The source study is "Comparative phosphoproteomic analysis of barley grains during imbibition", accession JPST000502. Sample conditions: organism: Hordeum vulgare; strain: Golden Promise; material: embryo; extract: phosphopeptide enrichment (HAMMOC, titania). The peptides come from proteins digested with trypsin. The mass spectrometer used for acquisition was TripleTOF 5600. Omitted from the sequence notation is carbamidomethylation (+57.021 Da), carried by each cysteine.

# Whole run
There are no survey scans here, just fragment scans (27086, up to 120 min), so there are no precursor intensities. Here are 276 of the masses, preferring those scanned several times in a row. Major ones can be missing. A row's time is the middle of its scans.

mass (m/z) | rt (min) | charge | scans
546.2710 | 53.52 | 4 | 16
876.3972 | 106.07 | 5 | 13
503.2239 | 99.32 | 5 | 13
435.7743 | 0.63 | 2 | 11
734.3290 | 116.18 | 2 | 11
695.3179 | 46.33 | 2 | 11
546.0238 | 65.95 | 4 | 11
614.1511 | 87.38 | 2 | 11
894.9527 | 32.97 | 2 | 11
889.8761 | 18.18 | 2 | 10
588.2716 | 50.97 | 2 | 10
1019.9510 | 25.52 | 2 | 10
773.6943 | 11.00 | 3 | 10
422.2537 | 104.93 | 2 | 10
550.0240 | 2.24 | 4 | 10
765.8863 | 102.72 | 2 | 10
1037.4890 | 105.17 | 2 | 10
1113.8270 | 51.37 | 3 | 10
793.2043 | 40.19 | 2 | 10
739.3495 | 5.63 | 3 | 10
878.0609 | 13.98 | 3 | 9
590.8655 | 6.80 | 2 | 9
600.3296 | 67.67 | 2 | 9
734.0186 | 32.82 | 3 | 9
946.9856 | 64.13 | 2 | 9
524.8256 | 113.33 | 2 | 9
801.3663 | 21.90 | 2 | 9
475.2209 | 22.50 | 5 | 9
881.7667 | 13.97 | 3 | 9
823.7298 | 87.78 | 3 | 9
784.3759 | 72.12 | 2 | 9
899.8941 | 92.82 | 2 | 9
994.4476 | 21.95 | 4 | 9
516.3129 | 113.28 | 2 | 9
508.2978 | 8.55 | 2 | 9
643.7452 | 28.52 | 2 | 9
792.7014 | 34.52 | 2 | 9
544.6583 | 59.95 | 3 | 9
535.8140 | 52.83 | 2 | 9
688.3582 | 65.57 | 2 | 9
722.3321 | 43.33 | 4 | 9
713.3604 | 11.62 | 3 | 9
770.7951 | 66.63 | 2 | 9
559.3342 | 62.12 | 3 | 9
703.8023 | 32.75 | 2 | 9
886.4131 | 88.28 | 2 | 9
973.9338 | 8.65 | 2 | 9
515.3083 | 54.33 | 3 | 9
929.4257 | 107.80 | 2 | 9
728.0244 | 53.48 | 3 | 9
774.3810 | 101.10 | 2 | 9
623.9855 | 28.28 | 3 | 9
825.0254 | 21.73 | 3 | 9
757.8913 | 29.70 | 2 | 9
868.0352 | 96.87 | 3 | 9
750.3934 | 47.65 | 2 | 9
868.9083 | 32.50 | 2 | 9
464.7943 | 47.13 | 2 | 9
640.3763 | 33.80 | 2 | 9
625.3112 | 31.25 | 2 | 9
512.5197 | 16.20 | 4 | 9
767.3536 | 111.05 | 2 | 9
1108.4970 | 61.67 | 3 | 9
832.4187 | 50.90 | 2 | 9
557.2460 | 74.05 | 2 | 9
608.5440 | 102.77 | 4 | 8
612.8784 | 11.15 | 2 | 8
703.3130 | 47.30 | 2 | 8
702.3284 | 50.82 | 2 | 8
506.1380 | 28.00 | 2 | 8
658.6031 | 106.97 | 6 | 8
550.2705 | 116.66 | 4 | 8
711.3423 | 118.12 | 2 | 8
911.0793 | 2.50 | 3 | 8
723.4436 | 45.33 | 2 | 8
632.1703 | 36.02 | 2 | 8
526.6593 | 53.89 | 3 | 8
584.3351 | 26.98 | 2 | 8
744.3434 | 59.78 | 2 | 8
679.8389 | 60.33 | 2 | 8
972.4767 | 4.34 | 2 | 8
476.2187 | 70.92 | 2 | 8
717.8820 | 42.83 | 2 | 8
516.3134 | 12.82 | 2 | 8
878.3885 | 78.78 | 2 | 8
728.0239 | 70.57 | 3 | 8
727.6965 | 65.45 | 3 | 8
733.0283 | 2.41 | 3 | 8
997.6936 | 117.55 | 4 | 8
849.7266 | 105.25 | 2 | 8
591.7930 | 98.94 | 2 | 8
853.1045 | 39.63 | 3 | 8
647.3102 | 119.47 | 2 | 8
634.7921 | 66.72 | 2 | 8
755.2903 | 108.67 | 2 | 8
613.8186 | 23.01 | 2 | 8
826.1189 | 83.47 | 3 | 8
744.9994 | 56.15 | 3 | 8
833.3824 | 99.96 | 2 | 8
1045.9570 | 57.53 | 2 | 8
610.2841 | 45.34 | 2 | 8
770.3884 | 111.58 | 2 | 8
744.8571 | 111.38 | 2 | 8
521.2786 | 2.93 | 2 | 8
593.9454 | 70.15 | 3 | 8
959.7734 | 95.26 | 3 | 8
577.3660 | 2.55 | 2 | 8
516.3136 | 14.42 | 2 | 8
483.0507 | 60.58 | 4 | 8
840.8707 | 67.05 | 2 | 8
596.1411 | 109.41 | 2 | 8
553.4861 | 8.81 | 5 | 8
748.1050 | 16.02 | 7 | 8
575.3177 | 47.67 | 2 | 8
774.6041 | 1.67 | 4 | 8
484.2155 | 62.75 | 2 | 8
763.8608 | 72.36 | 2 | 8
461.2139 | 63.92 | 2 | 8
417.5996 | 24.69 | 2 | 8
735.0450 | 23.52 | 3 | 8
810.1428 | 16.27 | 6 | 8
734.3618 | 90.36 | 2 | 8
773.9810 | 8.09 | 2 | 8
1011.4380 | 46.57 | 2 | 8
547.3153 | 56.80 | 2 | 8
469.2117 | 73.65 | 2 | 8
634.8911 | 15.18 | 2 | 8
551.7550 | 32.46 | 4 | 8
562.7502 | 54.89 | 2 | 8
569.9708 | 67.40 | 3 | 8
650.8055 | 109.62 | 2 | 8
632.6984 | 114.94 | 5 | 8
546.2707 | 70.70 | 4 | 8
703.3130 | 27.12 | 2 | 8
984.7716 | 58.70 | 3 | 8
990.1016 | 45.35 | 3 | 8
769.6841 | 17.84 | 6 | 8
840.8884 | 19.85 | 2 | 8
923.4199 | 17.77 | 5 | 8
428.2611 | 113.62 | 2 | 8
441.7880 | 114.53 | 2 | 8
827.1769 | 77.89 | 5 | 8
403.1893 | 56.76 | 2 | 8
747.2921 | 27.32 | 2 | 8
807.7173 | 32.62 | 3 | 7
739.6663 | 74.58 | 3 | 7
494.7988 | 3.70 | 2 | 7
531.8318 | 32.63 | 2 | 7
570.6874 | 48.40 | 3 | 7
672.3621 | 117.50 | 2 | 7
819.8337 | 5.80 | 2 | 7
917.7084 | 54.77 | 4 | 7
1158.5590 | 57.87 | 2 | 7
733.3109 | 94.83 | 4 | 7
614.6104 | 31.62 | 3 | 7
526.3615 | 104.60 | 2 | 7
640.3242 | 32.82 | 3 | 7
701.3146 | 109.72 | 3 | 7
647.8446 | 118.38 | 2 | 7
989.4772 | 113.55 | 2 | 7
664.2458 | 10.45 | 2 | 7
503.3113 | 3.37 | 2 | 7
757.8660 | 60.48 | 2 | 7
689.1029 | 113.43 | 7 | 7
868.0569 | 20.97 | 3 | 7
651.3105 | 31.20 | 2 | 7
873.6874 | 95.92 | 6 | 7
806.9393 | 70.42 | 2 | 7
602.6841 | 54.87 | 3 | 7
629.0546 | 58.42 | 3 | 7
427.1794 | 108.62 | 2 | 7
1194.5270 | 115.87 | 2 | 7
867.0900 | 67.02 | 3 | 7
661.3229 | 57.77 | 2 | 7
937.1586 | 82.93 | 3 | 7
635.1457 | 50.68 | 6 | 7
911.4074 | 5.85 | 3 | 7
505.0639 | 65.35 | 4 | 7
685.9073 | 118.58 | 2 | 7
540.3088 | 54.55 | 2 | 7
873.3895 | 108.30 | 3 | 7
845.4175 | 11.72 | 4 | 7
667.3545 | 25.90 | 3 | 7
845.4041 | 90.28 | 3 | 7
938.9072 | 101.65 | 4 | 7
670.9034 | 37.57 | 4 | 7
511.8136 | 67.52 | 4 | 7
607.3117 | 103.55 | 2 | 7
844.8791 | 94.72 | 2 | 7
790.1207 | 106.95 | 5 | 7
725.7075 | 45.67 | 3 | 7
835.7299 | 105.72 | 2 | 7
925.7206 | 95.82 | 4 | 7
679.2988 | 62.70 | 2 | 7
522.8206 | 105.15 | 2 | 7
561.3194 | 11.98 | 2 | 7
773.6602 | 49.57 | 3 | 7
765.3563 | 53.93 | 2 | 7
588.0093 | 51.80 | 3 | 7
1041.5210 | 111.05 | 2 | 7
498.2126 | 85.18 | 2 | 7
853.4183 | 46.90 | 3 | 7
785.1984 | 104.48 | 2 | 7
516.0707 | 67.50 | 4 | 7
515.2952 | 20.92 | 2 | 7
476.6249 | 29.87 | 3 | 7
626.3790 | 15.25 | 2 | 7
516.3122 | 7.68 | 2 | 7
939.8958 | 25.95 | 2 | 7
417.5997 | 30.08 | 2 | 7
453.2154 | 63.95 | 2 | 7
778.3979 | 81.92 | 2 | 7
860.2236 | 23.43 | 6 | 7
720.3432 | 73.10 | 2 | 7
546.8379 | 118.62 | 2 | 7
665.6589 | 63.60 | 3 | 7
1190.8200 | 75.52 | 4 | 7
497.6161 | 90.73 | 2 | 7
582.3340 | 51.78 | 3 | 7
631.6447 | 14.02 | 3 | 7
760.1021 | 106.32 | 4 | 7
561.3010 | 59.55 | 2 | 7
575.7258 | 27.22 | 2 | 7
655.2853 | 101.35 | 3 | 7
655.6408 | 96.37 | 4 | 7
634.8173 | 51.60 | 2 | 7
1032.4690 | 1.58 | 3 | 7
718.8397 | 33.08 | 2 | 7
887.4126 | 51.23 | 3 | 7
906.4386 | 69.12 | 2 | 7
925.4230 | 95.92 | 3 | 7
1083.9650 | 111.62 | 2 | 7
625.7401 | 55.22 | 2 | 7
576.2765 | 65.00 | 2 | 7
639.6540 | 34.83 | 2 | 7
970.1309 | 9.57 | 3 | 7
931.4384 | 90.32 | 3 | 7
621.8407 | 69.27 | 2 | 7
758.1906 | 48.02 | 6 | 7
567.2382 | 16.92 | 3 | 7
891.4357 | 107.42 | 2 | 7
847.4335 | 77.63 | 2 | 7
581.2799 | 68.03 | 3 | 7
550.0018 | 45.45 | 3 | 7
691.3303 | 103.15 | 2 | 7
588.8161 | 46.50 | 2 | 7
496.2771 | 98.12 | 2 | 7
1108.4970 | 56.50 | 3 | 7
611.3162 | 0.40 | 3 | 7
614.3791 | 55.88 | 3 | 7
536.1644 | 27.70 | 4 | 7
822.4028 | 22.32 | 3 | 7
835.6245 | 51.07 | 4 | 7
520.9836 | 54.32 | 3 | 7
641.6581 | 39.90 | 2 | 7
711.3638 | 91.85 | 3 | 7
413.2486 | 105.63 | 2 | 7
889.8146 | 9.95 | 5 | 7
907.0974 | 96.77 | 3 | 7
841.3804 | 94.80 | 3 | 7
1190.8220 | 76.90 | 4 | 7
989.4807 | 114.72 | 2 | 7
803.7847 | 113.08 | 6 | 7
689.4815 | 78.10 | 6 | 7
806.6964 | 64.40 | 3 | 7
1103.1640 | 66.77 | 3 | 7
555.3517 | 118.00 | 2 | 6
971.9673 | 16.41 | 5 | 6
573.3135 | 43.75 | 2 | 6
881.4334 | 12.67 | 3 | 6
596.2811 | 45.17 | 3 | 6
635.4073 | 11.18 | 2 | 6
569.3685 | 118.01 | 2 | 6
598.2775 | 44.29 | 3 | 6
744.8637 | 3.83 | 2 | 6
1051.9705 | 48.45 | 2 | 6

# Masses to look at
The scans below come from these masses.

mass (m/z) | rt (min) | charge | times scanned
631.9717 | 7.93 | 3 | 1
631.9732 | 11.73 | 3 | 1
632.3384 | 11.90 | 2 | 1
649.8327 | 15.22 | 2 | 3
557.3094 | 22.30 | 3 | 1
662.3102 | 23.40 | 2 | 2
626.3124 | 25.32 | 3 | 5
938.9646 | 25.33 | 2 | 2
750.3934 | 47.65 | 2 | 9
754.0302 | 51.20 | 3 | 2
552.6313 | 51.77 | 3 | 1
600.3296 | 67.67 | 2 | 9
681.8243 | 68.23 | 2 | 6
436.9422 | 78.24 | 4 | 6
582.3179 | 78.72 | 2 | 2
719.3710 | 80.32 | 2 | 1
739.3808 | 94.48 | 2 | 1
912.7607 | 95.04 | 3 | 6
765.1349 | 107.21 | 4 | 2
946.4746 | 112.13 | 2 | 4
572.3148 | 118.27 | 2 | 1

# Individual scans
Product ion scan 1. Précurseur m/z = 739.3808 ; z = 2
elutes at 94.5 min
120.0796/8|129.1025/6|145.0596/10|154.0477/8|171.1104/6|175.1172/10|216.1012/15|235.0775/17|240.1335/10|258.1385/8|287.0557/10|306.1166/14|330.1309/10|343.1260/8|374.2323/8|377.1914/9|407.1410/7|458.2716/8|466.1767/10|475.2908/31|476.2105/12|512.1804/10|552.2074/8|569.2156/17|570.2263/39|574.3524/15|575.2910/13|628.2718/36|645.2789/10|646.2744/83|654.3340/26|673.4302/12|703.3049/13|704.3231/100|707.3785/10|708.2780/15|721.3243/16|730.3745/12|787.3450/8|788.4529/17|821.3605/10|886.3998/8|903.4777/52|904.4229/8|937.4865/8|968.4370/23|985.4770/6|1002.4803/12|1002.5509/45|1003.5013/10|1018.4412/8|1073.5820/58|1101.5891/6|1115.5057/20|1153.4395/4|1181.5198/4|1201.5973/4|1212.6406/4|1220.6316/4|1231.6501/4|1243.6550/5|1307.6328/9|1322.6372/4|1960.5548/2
Assigned peaks: y4 = 475.2908 | y5 +V = 574.3524 | y6 +V = 673.4302 | y7 +D = 788.4529 | y8 +D = 903.4777 | y9 +V = 1002.5509 | y10 +A = 1073.5820 | y11 +M(+15.99) = 1220.6316 | y12 +S = 1307.6328 | y12++ = 654.3340 | b2 +GI = 171.1104 | b5 +SM(+15.99)A = 476.2105 | b6 +V = 575.2910 | b9 +DDV = 904.4229 | y1-H2O = 129.1025 | y12-CH4SO = 1243.6550 | b3-H2O = 240.1335 | b9-H2O = 886.3998 | b10-H2O = 985.4770 | precursor-H2O++ = 730.3745 | internal VDD = 330.1309
Ranked matches:
1) GISM(+15.99)AVDDVVTNLK, firm, 99%

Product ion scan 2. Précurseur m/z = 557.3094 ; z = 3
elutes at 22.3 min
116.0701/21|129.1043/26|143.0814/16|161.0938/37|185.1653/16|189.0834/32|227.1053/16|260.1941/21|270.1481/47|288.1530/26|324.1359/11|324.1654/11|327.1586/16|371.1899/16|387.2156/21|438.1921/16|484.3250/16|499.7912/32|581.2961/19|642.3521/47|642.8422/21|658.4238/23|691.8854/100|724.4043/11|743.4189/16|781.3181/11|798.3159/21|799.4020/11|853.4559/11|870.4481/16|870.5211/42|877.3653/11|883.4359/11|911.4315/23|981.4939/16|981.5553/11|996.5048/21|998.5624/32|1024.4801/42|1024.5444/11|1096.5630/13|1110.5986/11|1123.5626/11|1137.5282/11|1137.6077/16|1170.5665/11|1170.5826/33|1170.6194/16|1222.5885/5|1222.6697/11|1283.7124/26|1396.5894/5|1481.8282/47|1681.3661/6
Assigned peaks: y2 +LK = 260.1941 | y5 +REI = 658.4238 | y7 +PD = 870.5211 | y8 +Q = 998.5624 | y8++ = 499.7912 | y10 +GD = 1170.6194 | y11 +I = 1283.7124 | y11++ = 642.3521 | y12++ +V = 691.8854 | y13 +V = 1481.8282 | b2 +TS = 189.0834 | b3 +V = 288.1530 | y8-NH3 = 981.5553 | y9-NH3 = 1096.5630 | b3-H2O = 270.1481 | a2 = 161.0938
Ranked matches:
1) TSVVIGDQPDREILK, firm, 99%

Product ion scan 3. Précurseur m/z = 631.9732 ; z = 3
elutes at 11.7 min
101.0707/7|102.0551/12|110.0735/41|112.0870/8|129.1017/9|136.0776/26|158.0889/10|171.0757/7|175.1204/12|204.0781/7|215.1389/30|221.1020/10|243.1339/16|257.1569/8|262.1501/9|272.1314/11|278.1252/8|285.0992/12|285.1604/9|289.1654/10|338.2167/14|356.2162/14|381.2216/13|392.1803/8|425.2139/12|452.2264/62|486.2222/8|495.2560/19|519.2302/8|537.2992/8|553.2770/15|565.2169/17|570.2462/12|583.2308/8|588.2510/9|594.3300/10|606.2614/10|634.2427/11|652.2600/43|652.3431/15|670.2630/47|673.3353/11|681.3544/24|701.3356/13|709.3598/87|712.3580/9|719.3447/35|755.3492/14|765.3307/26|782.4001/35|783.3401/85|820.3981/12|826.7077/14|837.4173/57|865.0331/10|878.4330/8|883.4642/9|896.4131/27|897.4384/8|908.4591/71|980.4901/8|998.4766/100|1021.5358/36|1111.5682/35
Assigned peaks: y4 = 495.2560 | y5 +V = 594.3300 | y6 +S = 681.3544 | y7 +T = 782.4001 | y8 +T = 883.4642 | y9 +N(+0.98) = 998.4766 | y10 +I = 1111.5682 | b2 +HM(+15.99) = 285.0992 | b6 = 583.2308 | b7 +S = 670.2630 | b8 +I = 783.3401 | b8++ = 392.1803 | b9 +I = 896.4131 | y1-H2O = 129.1017 | b2-CH4SO = 221.1020 | b3-CH4SO = 278.1252 | b6-CH4SO = 519.2302 | b6-H2O = 565.2169 | b7-CH4SO = 606.2614 | b7-H2O = 652.2600 | b8-CH4SO = 719.3447 | b8-H2O = 765.3307 | b9-H2O = 878.4330 | a8 = 755.3492 | H immonium = 110.0735 | Y immonium = 136.0776
Ranked matches:
1) HM(+15.99)GPGSSIIN(+0.98)TTSVNAYK, good, 90%
2) HMGP(+15.99)GSSIIN(+0.98)TTSVNAYK, speculative, 5%
The doubt is over which residue is modified.

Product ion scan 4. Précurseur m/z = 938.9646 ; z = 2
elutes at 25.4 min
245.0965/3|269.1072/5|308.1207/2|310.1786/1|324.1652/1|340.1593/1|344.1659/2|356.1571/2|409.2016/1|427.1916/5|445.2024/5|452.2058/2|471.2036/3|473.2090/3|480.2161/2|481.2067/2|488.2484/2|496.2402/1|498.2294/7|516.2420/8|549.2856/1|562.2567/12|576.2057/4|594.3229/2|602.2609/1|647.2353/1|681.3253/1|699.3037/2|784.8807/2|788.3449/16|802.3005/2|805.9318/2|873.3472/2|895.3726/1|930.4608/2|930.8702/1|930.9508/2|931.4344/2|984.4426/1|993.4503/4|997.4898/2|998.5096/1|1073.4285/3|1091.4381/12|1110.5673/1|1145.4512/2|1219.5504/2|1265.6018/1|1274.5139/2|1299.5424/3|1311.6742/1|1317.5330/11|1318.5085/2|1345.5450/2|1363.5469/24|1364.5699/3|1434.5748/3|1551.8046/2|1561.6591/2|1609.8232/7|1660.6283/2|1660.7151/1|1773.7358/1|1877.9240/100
Assigned peaks: y2 +YK = 310.1786 | y5 +VNA = 594.3229 | y9 = 997.4898 | y10 +I = 1110.5673 | y15 = 1551.8046 | b2 +HM = 269.1072 | b3-H2O = 308.1207 | b13-H2O = 1265.6018 | precursor-NH3++ = 930.4608
Ranked matches:
1) HMGPGSSIINTTSVNAYK, good, 90%

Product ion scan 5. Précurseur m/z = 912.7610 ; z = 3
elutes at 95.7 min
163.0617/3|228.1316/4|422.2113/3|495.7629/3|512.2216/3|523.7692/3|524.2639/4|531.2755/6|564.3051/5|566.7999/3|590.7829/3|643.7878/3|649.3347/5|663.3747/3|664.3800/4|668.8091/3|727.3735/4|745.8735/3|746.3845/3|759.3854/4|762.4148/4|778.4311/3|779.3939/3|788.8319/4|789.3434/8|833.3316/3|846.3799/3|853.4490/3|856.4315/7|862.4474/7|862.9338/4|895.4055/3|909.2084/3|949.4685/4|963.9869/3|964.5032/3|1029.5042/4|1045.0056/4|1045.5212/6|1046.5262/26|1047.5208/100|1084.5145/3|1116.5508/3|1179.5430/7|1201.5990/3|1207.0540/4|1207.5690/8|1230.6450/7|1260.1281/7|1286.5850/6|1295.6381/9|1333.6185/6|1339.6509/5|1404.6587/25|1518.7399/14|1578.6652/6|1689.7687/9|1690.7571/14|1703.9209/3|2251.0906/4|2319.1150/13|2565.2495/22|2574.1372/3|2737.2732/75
Assigned peaks: none
Ranked matches: no reliable match

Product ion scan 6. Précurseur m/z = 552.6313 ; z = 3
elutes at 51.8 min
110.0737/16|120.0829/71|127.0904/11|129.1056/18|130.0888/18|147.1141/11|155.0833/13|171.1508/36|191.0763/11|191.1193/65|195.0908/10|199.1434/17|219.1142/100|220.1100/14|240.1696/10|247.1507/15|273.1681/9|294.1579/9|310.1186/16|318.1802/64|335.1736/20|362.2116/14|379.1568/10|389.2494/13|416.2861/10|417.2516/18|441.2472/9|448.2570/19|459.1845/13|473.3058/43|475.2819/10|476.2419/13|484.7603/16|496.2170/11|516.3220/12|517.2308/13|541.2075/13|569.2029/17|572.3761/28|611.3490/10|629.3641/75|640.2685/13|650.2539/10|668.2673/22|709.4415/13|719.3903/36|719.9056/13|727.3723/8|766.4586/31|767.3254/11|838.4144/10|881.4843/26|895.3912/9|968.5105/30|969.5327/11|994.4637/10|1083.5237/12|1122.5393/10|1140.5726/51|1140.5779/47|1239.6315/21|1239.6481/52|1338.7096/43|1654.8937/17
Assigned peaks: y1 +K = 147.1141 | y4 +LGV = 416.2861 | y5 +G = 473.3058 | y6 +V = 572.3761 | y7 +H = 709.4415 | y8 +G = 766.4586 | y9 +N(+0.98) = 881.4843 | y9++ = 441.2472 | y10 +S = 968.5105 | y10++ = 484.7603 | y11 +D = 1083.5237 | y12 +G = 1140.5726 | y13 +V = 1239.6315 | y14 +V = 1338.7096 | y15++ +V = 719.3903 | b2 +AF = 219.1142 | b3 +V = 318.1802 | b4 +V = 417.2516 | b5 +V = 516.3220 | y1-NH3 = 130.0888 | y10-NH3++ = 476.2419 | y12-H2O = 1122.5393 | a2 = 191.1193 | internal VV-CO = 171.1508 | internal VV = 199.1434 | internal GHV = 294.1579 | H immonium = 110.0737 | F immonium = 120.0829
Ranked matches:
1) AFVVVGDSN(+0.98)GHVGLGVK, firm, 99%

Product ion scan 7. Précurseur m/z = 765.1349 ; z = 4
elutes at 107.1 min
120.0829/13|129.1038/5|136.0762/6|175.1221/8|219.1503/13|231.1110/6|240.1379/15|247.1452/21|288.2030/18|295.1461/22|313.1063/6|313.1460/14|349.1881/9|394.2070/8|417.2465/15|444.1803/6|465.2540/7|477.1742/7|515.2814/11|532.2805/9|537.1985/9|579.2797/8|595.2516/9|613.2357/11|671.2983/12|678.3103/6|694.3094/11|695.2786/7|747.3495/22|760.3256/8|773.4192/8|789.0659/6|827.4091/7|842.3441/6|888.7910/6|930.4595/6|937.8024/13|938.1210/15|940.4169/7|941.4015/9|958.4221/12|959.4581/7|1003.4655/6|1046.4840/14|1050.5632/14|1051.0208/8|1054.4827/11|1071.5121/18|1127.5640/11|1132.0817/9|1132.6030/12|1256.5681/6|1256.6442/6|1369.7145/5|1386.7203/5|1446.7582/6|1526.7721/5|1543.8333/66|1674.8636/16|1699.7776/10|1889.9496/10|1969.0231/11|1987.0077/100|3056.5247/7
Assigned peaks: y1 +R = 175.1221 | y2 +L = 288.2030 | y3 +E = 417.2465 | y4 +D = 532.2805 | y12 = 1446.7582 | y13 +P = 1543.8333 | y13+++ = 515.2814 | y14 +M = 1674.8636 | y16 +SQ = 1889.9496 | y17 +P = 1987.0077 | y18++ +L = 1050.5632 | y19++ +Y = 1132.0817 | y23+++ = 888.7910 | y24+++ +F = 937.8024 | b2 +VF = 247.1452 | b3 +F = 394.2070 | b4 +A = 465.2540 | b6 +ND = 694.3094 | b8 +TY = 958.4221 | b9 +L = 1071.5121 | y8-NH3 = 1046.4840 | y13-NH3 = 1526.7721 | y17-H2O = 1969.0231 | b8-H2O = 940.4169 | b8-NH3 = 941.4015 | b9-NH3 = 1054.4827 | a2 = 219.1503 | internal FF = 295.1461 | F immonium = 120.0829 | Y immonium = 136.0762
Ranked matches:
1) VFFANDTYLPSQMPAALKPYRDDELR, firm, 99%

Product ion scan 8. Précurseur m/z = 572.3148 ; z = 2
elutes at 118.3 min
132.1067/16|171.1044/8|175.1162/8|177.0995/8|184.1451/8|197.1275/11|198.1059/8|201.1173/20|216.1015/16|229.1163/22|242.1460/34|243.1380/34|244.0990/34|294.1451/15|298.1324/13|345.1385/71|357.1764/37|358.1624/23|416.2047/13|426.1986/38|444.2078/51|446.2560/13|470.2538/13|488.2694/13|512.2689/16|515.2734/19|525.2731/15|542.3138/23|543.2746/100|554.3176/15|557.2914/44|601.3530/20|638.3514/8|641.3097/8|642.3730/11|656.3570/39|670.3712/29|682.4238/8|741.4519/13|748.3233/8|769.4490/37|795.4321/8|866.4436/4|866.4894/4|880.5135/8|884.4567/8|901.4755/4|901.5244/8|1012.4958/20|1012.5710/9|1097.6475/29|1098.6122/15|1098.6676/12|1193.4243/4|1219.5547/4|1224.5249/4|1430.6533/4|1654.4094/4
Assigned peaks: y4 = 488.2694 | y5 +I = 601.3530 | b5 = 444.2078 | b6 +V = 543.2746 | b7 +I = 656.3570 | b8 +L = 769.4490 | y3-H2O = 357.1764 | y3-NH3 = 358.1624 | y4-H2O = 470.2538 | b5-H2O = 426.1986 | b7-H2O = 638.3514 | a8 = 741.4519 | internal EV = 229.1163 | internal SGAE = 345.1385
Ranked matches:
1) VSGAEVILDQI, firm, 99%

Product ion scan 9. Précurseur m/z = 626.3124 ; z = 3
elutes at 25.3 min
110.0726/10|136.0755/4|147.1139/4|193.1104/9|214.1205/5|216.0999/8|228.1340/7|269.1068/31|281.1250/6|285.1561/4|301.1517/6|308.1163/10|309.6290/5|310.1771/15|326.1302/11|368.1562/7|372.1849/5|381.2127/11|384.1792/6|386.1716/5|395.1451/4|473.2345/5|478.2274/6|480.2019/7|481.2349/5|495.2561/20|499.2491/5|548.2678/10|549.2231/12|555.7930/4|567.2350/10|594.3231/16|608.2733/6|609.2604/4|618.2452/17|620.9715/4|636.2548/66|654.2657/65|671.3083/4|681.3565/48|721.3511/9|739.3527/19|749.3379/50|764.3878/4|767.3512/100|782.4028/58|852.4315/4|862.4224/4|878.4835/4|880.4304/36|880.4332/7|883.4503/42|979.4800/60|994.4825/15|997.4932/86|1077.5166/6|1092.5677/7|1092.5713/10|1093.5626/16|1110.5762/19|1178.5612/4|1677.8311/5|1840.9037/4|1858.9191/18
The same neutral mass as scan 4, at another charge and at about the same time. The peaks in common include scan 4's b2, y2, y5, y9 and y10.
Assigned peaks: y1 +K = 147.1139 | y2 +Y = 310.1771 | y3 +A = 381.2127 | y4 +N = 495.2561 | y5 +V = 594.3231 | y6 +S = 681.3565 | y7 +T = 782.4028 | y8 +T = 883.4503 | y9 +N = 997.4932 | y9++ = 499.2491 | y10 +I = 1110.5762 | y10++ = 555.7930 | b2 +HM = 269.1068 | b3 +G = 326.1302 | b5 +PG = 480.2019 | b6 +S = 567.2350 | b7 +S = 654.2657 | b8 +I = 767.3512 | b8++ = 384.1792 | b9 +I = 880.4332 | b10 +N = 994.4825 | b11++ +T = 548.2678 | y4-NH3 = 478.2274 | y7-H2O = 764.3878 | y9-H2O = 979.4800 | y10-H2O = 1092.5677 | y10-NH3 = 1093.5626 | b3-H2O = 308.1163 | b6-H2O = 549.2231 | b7-H2O = 636.2548 | b8-H2O = 749.3379 | b9-H2O = 862.4224 | b11-H2O = 1077.5166 | b12-H2O = 1178.5612 | a8 = 739.3527 | internal VN = 214.1205 | internal NT = 216.0999 | internal IN = 228.1340 | internal VNA = 285.1561 | internal SVN = 301.1517 | internal SVNA = 372.1849 | H immonium = 110.0726 | Y immonium = 136.0755
Ranked matches:
1) HMGPGSSIINTTSVNAYK, firm, 99%

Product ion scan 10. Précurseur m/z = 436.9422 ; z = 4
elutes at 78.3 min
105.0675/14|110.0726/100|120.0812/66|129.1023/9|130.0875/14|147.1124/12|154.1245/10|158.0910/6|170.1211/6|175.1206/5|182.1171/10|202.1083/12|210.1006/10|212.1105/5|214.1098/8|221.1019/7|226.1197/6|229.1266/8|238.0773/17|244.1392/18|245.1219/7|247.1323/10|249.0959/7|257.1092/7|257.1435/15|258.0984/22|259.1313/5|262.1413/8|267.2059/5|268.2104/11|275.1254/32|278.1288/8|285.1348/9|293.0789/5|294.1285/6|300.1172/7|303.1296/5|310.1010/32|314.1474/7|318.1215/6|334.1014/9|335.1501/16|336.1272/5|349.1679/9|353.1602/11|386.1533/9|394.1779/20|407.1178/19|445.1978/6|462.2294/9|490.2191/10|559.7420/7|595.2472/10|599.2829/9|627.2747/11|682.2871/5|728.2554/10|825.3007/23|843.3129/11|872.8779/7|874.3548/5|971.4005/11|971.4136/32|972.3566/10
Assigned peaks: none
Ranked matches: unknown

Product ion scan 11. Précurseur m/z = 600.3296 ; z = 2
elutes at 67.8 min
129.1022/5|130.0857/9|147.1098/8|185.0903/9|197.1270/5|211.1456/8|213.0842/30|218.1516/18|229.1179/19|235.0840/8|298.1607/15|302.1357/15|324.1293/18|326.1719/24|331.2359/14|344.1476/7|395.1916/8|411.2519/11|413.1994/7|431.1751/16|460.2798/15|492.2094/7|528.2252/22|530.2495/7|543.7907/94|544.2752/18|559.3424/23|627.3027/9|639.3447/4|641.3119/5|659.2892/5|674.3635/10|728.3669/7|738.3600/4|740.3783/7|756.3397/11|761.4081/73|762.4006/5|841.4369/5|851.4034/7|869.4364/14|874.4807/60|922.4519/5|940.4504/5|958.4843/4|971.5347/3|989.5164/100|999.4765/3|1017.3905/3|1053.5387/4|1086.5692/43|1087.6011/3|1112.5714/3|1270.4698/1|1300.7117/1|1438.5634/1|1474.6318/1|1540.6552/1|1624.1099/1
Assigned peaks: y2 +AK = 218.1516 | y3 +L = 331.2359 | y4 +E = 460.2798 | y5 +V = 559.3424 | y6 +D = 674.3635 | y7 +S = 761.4081 | y8 +L = 874.4807 | y9 +D = 989.5164 | y10 +P = 1086.5692 | y10++ = 543.7907 | b2 +LP = 211.1456 | b3 +D = 326.1719 | b6 +LSD = 641.3119 | b7 +V = 740.3783 | b8 +E = 869.4364 | b10 +LA = 1053.5387 | y1-H2O = 129.1022 | y1-NH3 = 130.0857 | b8-H2O = 851.4034 | a8 = 841.4369 | internal DL = 229.1179 | internal SDV = 302.1357 | internal DVE = 344.1476 | internal DLSD = 431.1751 | internal PDLSDV = 627.3027
Ranked matches:
1) LPDLSDVELAK, firm, 99%

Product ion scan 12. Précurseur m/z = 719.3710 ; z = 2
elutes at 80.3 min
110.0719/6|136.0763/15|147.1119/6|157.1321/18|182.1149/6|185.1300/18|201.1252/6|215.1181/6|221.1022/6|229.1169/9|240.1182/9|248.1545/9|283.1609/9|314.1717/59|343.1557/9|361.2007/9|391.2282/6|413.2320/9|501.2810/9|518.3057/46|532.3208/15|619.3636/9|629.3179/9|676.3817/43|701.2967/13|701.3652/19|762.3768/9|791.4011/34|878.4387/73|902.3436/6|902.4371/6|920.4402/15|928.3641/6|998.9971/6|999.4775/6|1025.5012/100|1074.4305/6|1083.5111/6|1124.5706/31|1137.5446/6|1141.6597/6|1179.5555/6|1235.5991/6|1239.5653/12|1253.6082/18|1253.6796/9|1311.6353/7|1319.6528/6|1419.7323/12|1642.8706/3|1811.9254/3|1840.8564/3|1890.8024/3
Assigned peaks: y4 = 518.3057 | y5 +T = 619.3636 | y6 +G = 676.3817 | y7 +D = 791.4011 | y8 +S = 878.4387 | y9 +F = 1025.5012 | y10 +V = 1124.5706 | y11 +E = 1253.6082 | b2 +AI = 185.1300 | b3 +E = 314.1717 | b4 +V = 413.2320 | b7 +FSD = 762.3768 | b9 +GT = 920.4402 | y4-NH3 = 501.2810 | y11-H2O = 1235.5991 | b6-H2O = 629.3179 | b9-H2O = 902.4371 | b10-H2O = 999.4775 | a2 = 157.1321 | internal EV-CO = 201.1252 | internal EV = 229.1169
Ranked matches:
1) AIEVFSDGTPVFR, firm, 99%

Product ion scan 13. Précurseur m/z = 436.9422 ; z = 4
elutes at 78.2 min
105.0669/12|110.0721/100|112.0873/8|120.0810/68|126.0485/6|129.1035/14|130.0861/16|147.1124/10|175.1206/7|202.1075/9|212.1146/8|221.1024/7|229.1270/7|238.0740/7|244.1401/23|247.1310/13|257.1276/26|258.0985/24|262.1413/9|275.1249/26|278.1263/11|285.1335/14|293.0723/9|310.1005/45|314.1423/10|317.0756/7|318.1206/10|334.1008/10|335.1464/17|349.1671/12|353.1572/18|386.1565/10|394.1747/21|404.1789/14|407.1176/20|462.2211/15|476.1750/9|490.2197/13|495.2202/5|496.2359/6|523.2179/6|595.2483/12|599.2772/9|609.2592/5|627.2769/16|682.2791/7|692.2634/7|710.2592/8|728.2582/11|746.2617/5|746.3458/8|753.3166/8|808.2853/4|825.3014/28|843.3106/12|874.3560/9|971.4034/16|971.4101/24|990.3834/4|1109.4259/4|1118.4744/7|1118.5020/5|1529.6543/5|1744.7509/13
Assigned peaks: none
Ranked matches: not identified

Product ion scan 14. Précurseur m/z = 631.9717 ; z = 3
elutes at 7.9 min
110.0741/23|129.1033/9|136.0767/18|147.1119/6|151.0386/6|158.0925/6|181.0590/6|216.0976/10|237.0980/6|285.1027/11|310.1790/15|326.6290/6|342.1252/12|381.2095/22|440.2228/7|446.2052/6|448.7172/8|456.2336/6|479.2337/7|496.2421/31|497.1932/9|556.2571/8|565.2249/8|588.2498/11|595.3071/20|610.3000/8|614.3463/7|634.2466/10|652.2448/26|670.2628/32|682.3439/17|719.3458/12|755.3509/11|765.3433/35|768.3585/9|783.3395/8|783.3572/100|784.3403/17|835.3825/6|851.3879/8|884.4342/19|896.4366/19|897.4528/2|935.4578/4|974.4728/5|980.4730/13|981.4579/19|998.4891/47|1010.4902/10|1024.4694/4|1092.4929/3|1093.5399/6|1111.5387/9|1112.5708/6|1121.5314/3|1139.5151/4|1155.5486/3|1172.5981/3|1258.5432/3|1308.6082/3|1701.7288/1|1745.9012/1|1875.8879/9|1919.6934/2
Same precursor as scan 3, but 4 min earlier. A modification may sit on another residue here, which would move the fragments between the two sites. Recurring here: that scan's b2, b7, b8 and y9.
Assigned peaks: y1 +K = 147.1119 | y2 +Y = 310.1790 | y3 +A = 381.2095 | y4 +N(+0.98) = 496.2421 | y5 +V = 595.3071 | y6 +S = 682.3439 | y8 +TT = 884.4342 | y9 +N = 998.4891 | b2 +HM(+15.99) = 285.1027 | b3 +G = 342.1252 | b7 = 670.2628 | b8 +I = 783.3395 | b9 +I = 896.4366 | b9++ = 448.7172 | b10 +N = 1010.4902 | b11 +T = 1111.5387 | b11++ = 556.2571 | y1-H2O = 129.1033 | y9-H2O = 980.4730 | y9-NH3 = 981.4579 | y10-H2O = 1093.5399 | b6-H2O = 565.2249 | b7-H2O = 652.2448 | b7-H2O++ = 326.6290 | b8-CH4SO = 719.3458 | b8-H2O = 765.3433 | a8 = 755.3509 | internal NT = 216.0976 | H immonium = 110.0741 | Y immonium = 136.0767
Ranked matches:
1) HM(+15.99)GPGSSIINTTSVN(+0.98)AYK, good, 95%

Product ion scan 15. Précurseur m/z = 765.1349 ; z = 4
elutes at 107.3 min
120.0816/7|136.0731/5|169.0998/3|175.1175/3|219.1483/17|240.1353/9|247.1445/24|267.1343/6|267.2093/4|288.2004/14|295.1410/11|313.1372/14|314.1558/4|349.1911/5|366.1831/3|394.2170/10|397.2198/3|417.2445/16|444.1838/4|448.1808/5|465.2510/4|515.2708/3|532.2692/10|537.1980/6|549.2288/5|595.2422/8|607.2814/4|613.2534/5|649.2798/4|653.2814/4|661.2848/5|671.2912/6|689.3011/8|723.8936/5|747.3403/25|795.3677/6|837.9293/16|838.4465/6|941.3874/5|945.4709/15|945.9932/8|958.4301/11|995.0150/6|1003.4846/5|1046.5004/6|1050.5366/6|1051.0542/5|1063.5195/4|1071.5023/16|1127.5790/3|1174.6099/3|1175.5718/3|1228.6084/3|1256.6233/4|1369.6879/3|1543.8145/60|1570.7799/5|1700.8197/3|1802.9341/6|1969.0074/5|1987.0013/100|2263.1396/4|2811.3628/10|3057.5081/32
Same precursor as scan 7 and at about the same time. The peaks in common include scan 7's b9, y1, y2, y3, y4, y13, y13+++ and y17.
Assigned peaks: y1 +R = 175.1175 | y2 +L = 288.2004 | y3 +E = 417.2445 | y4 +D = 532.2692 | y8 = 1063.5195 | y12++ = 723.8936 | y13 +P = 1543.8145 | y13+++ = 515.2708 | y14++ +M = 837.9293 | y15 +Q = 1802.9341 | y16++ +S = 945.4709 | y17 +P = 1987.0013 | y18++ +L = 1050.5366 | y19 +Y = 2263.1396 | y24 = 2811.3628 | b2 +VF = 247.1445 | b3 +F = 394.2170 | b4 +A = 465.2510 | b7 +NDT = 795.3677 | b8 +Y = 958.4301 | b9 +L = 1071.5023 | y8-NH3 = 1046.5004 | y17-H2O = 1969.0074 | b8-NH3 = 941.3874 | a2 = 219.1483 | precursor = 3057.5081 | internal PAA = 240.1353 | internal FF = 295.1410 | internal FAND = 448.1808 | F immonium = 120.0816 | Y immonium = 136.0731
Ranked matches:
1) VFFANDTYLPSQMPAALKPYRDDELR, firm, 99%

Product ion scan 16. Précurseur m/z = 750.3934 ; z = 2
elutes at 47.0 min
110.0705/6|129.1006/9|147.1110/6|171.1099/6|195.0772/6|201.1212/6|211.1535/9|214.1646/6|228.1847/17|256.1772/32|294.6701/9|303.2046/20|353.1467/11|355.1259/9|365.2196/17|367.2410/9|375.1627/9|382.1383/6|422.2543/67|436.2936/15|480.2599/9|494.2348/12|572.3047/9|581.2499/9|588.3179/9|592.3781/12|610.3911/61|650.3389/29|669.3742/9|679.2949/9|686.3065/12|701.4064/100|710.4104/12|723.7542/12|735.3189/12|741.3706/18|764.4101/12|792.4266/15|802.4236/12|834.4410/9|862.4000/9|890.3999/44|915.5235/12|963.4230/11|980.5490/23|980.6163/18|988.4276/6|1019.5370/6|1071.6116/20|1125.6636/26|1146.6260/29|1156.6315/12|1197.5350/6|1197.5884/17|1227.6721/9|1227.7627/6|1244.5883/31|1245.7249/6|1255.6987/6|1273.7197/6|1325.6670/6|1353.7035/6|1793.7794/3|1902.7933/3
Assigned peaks: y1 +K = 147.1110 | y3 +GV = 303.2046 | y6 +PPI = 610.3911 | y9 +PCL = 980.5490 | y11 +PS(+79.97) = 1244.5883 | b2 +RV = 256.1772 | b7 = 890.3999 | b8++ +P = 494.2348 | b10 +PI = 1197.5884 | y11-H3PO4 = 1146.6260 | y12-H3PO4 = 1245.7249 | y12-H2O = 1325.6670 | b4-H3PO4 = 422.2543 | b7-H3PO4 = 792.4266 | b11-H3PO4 = 1156.6315 | b12-H3PO4 = 1255.6987 | a2 = 228.1847 | a7 = 862.4000 | precursor-H3PO4++ = 701.4064 | internal PPIG = 365.2196
Ranked matches:
1) RVPS(+79.97)PCLPPIGVK, firm, 99%

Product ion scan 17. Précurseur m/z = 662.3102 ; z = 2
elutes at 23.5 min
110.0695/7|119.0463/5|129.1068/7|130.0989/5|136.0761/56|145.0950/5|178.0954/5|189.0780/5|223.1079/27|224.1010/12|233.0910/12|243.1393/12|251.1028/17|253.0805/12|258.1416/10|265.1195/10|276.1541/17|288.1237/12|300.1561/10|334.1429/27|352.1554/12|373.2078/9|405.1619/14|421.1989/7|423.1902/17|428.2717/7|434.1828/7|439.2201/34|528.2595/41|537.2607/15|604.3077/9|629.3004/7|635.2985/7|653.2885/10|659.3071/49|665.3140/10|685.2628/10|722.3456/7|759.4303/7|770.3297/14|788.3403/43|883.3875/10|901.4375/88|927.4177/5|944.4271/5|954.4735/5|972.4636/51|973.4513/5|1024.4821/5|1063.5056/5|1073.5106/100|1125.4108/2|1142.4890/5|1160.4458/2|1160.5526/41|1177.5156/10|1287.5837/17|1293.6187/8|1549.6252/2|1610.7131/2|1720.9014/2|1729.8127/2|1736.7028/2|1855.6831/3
Assigned peaks: y2 +EK = 276.1541 | y3 +Y = 439.2201 | y5 +GY = 659.3071 | y6 +E = 788.3403 | y7 +L = 901.4375 | y8 +A = 972.4636 | y9 +T = 1073.5106 | y9++ = 537.2607 | y10 +S = 1160.5526 | b2 +YS = 251.1028 | b3 +T = 352.1554 | b4 +A = 423.1902 | b6 +LE = 665.3140 | b7 +G = 722.3456 | b10 +YYE = 1177.5156 | y2-H2O = 258.1416 | y6-H2O = 770.3297 | y8-H2O = 954.4735 | y9-H2O++ = 528.2595 | b2-H2O = 233.0910 | b3-H2O = 334.1429 | a2 = 223.1079 | internal LEG = 300.1561 | internal STAL = 373.2078 | Y immonium = 136.0761
Ranked matches:
1) YSTALEGYYEK, firm, 99%

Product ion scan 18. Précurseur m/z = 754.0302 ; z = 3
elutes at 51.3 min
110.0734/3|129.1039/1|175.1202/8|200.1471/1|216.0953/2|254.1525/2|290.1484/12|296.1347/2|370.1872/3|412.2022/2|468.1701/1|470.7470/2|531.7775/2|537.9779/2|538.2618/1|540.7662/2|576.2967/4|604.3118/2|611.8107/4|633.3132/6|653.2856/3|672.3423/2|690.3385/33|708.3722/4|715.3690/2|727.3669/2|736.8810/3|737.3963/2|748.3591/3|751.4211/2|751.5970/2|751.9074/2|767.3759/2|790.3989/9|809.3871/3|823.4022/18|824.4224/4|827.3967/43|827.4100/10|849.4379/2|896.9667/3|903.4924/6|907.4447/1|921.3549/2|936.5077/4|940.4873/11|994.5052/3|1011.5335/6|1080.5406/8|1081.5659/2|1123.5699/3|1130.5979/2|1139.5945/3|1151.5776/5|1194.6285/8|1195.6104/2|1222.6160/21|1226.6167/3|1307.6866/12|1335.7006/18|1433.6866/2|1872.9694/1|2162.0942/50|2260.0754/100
Assigned peaks: y1 +R = 175.1202 | y2 +D = 290.1484 | y5 +TLE = 633.3132 | y6 +G = 690.3385 | y7 +H = 827.3967 | y8 +I = 940.4873 | y8++ = 470.7470 | y9 +A = 1011.5335 | y11 +GA = 1139.5945 | y12 +S = 1226.6167 | y17++ = 896.9667 | b14 = 1433.6866 | y6-H2O = 672.3423 | y7-H2O = 809.3871 | y9-NH3 = 994.5052 | b4-H3PO4 = 370.1872 | b7-H3PO4 = 708.3722 | b8-H3PO4 = 823.4022 | b8-H3PO4++ = 412.2022 | b9-H3PO4 = 936.5077 | b11-H3PO4 = 1080.5406 | b11-H3PO4++ = 540.7662 | b12-H3PO4 = 1151.5776 | b12-H3PO4++ = 576.2967 | b13-H3PO4 = 1222.6160 | b13-H3PO4++ = 611.8107 | b14-H3PO4 = 1335.7006 | b15-H3PO4++ = 736.8810 | b19-H3PO4 = 1872.9694 | precursor-NH3+++ = 748.3591 | precursor = 2260.0754 | internal HGT = 296.1347 | H immonium = 110.0734
Ranked matches:
1) S(+79.97)GSRPQLDLSGAAIHGTLEDR, fair, 70%
2) SGS(+79.97)RPQLDLSGAAIHGTLEDR, speculative, 25%
The doubt is over which residue is modified.

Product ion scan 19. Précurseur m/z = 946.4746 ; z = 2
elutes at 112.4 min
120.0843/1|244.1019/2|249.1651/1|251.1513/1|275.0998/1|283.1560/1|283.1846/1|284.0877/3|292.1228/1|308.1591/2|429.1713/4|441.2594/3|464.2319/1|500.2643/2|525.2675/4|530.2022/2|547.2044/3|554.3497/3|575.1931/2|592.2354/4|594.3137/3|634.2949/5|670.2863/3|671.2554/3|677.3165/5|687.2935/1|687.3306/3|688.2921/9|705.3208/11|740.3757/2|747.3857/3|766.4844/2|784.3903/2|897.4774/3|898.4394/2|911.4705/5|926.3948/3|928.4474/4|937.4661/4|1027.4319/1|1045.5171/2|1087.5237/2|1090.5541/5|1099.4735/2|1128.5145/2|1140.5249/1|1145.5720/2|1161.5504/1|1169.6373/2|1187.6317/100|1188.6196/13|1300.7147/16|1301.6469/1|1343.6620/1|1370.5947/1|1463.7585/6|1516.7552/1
Assigned peaks: y6 = 634.2949 | y7 +I = 747.3857 | y11 = 1187.6317 | y11++ = 594.3137 | y12 +L = 1300.7147 | y13 +Y = 1463.7585 | b4 = 429.1713 | b5 +Y = 592.2354 | b6 +L = 705.3208 | b10 = 1145.5720 | y11-H2O = 1169.6373 | b3-NH3 = 284.0877 | b6-NH3 = 688.2921 | b10-NH3 = 1128.5145 | precursor-H2O++ = 937.4661
Ranked matches:
1) ANDQYLPPFVIVDESGK, good, 85%

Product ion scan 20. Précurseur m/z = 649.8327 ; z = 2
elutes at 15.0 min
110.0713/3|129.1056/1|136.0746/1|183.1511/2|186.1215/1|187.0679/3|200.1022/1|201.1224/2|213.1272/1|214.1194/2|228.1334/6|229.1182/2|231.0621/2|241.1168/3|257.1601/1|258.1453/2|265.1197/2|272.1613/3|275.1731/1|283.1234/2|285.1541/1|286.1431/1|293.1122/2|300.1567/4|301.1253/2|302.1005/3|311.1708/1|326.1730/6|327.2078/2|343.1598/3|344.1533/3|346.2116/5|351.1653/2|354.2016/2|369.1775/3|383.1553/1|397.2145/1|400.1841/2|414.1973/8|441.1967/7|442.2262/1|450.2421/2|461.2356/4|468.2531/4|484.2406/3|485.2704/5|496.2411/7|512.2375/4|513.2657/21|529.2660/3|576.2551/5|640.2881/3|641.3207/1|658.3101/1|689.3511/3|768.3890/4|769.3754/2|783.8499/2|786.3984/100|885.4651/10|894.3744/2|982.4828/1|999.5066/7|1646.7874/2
Assigned peaks: y2 +QK = 275.1731 | y3 +A = 346.2116 | y4 +D = 461.2356 | y5 +D = 576.2551 | y6 +L = 689.3511 | y7 +P = 786.3984 | y8 +V = 885.4651 | y9 +N = 999.5066 | b2 +AD = 187.0679 | b3 +L = 300.1567 | b4 +N = 414.1973 | b5 +V = 513.2657 | y2-H2O = 257.1601 | y2-NH3 = 258.1453 | y7-H2O = 768.3890 | y7-NH3 = 769.3754 | y9-NH3 = 982.4828 | b5-NH3 = 496.2411 | a3 = 272.1613 | a5 = 485.2704 | precursor-NH3++ = 641.3207 | internal NV-CO = 186.1215 | internal AQ = 200.1022 | internal DL-CO = 201.1224 | internal NV = 214.1194 | internal LN = 228.1334 | internal DL = 229.1182 | internal DD = 231.0621 | internal DDA = 302.1005 | internal NVP = 311.1708 | internal PLD = 326.1730 | internal DLN = 343.1598 | internal PLDD = 441.1967 | internal DLNV = 442.2262 | internal PLDDA = 512.2375 | internal PLDDAQ = 640.2881
Ranked matches:
1) ADLNVPLDDAQK, firm, 99%

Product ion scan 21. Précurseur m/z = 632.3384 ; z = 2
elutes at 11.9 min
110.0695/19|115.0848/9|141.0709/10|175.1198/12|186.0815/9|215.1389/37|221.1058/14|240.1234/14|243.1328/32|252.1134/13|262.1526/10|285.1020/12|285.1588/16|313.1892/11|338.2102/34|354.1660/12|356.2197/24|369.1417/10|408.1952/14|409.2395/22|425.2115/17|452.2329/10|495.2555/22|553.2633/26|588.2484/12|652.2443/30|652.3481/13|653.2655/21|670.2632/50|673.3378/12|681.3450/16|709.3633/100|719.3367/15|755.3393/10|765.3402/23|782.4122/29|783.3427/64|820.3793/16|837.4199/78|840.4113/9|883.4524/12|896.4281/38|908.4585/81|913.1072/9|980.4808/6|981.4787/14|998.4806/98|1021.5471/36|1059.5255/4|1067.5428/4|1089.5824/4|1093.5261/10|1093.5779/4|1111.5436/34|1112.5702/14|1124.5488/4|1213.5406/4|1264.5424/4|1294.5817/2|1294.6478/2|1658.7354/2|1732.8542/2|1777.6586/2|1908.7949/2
Assigned peaks: y1 +R = 175.1198 | y2 +S = 262.1526 | y3 +Y = 425.2115 | y4 +Q = 553.2633 | y5 +V = 652.3481 | y6 +G = 709.3633 | y7 +Q = 837.4199 | y8 +A = 908.4585 | y9 +L = 1021.5471 | b2 +EL = 243.1328 | b3 +L = 356.2197 | y3-NH3 = 408.1952 | y7-NH3 = 820.3793 | b3-H2O = 338.2102 | b4-H2O = 409.2395 | a2 = 215.1389 | internal LAQ = 313.1892
Ranked matches:
1) ELLAQGVQYSR, firm, 99%

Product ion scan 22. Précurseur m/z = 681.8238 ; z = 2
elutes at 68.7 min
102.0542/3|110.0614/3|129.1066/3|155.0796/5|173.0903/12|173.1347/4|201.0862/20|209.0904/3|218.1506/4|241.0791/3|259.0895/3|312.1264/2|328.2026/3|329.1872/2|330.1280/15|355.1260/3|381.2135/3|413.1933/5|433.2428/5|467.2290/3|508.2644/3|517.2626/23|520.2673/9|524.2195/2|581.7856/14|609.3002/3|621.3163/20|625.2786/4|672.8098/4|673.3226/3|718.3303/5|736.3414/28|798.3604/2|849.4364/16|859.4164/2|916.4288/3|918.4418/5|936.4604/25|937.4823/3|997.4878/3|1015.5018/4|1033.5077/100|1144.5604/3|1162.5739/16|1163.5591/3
Assigned peaks: y2 +AK = 218.1506 | y4 +SQ = 433.2428 | y5 +S = 520.2673 | y6 +T = 621.3163 | y7 +D = 736.3414 | y8 +L = 849.4364 | y9 +S = 936.4604 | y10 +P = 1033.5077 | y10++ = 517.2626 | y11 +E = 1162.5739 | y11++ = 581.7856 | b2 +AE = 201.0862 | b3 +E = 330.1280 | y3-NH3 = 329.1872 | y7-H2O = 718.3303 | y9-H2O = 918.4418 | y10-H2O = 1015.5018 | y10-H2O++ = 508.2644 | y11-H2O = 1144.5604 | a2 = 173.0903 | precursor-H2O++ = 672.8098 | precursor-NH3++ = 673.3226 | internal EE-H2O = 241.0791 | internal EE = 259.0895 | E immonium = 102.0542
Ranked matches:
1) AEEPSLDTSSQAK, firm, 99%

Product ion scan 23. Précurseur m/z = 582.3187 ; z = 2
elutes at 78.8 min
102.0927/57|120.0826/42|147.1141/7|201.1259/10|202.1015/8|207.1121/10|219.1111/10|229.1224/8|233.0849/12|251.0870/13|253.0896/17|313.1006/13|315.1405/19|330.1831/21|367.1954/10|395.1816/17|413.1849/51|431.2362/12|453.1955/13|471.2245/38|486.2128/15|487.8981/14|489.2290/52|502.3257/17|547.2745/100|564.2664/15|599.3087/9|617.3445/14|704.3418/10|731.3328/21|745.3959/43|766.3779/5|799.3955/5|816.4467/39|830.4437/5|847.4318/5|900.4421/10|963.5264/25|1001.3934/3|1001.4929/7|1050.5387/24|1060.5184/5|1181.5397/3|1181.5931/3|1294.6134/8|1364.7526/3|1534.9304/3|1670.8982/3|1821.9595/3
Assigned peaks: y1 +K = 147.1141 | y4 +LEI = 502.3257 | y5 +D = 617.3445 | y7 +GA = 745.3959 | y8 +A = 816.4467 | y9 +F = 963.5264 | y10 +S = 1050.5387 | b2 +LS = 201.1259 | b3-H2O = 330.1831 | F immonium = 120.0826
Ranked matches:
1) LSFAGADLEIK, firm, 99%

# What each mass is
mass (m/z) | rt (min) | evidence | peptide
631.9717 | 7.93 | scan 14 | HM(+15.99)GPGSSIINTTSVN(+0.98)AYK
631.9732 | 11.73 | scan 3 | HM(+15.99)GPGSSIIN(+0.98)TTSVNAYK (site uncertain)
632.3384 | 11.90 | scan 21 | ELLAQGVQYSR
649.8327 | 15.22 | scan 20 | ADLNVPLDDAQK
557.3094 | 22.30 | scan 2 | TSVVIGDQPDREILK
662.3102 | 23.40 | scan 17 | YSTALEGYYEK
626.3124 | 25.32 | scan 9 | HMGPGSSIINTTSVNAYK
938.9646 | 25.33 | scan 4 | HMGPGSSIINTTSVNAYK
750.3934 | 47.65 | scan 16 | RVPS(+79.97)PCLPPIGVK
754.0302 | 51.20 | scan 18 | S(+79.97)GSRPQLDLSGAAIHGTLEDR (site uncertain)
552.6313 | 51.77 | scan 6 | AFVVVGDSN(+0.98)GHVGLGVK
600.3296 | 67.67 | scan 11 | LPDLSDVELAK
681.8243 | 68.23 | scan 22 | AEEPSLDTSSQAK
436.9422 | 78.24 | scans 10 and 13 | not assigned
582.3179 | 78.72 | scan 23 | LSFAGADLEIK
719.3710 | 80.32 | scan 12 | AIEVFSDGTPVFR
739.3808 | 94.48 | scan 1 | GISM(+15.99)AVDDVVTNLK
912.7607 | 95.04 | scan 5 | not assigned
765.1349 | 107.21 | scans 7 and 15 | VFFANDTYLPSQMPAALKPYRDDELR
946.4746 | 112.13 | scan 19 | ANDQYLPPFVIVDESGK
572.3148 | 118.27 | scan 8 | VSGAEVILDQI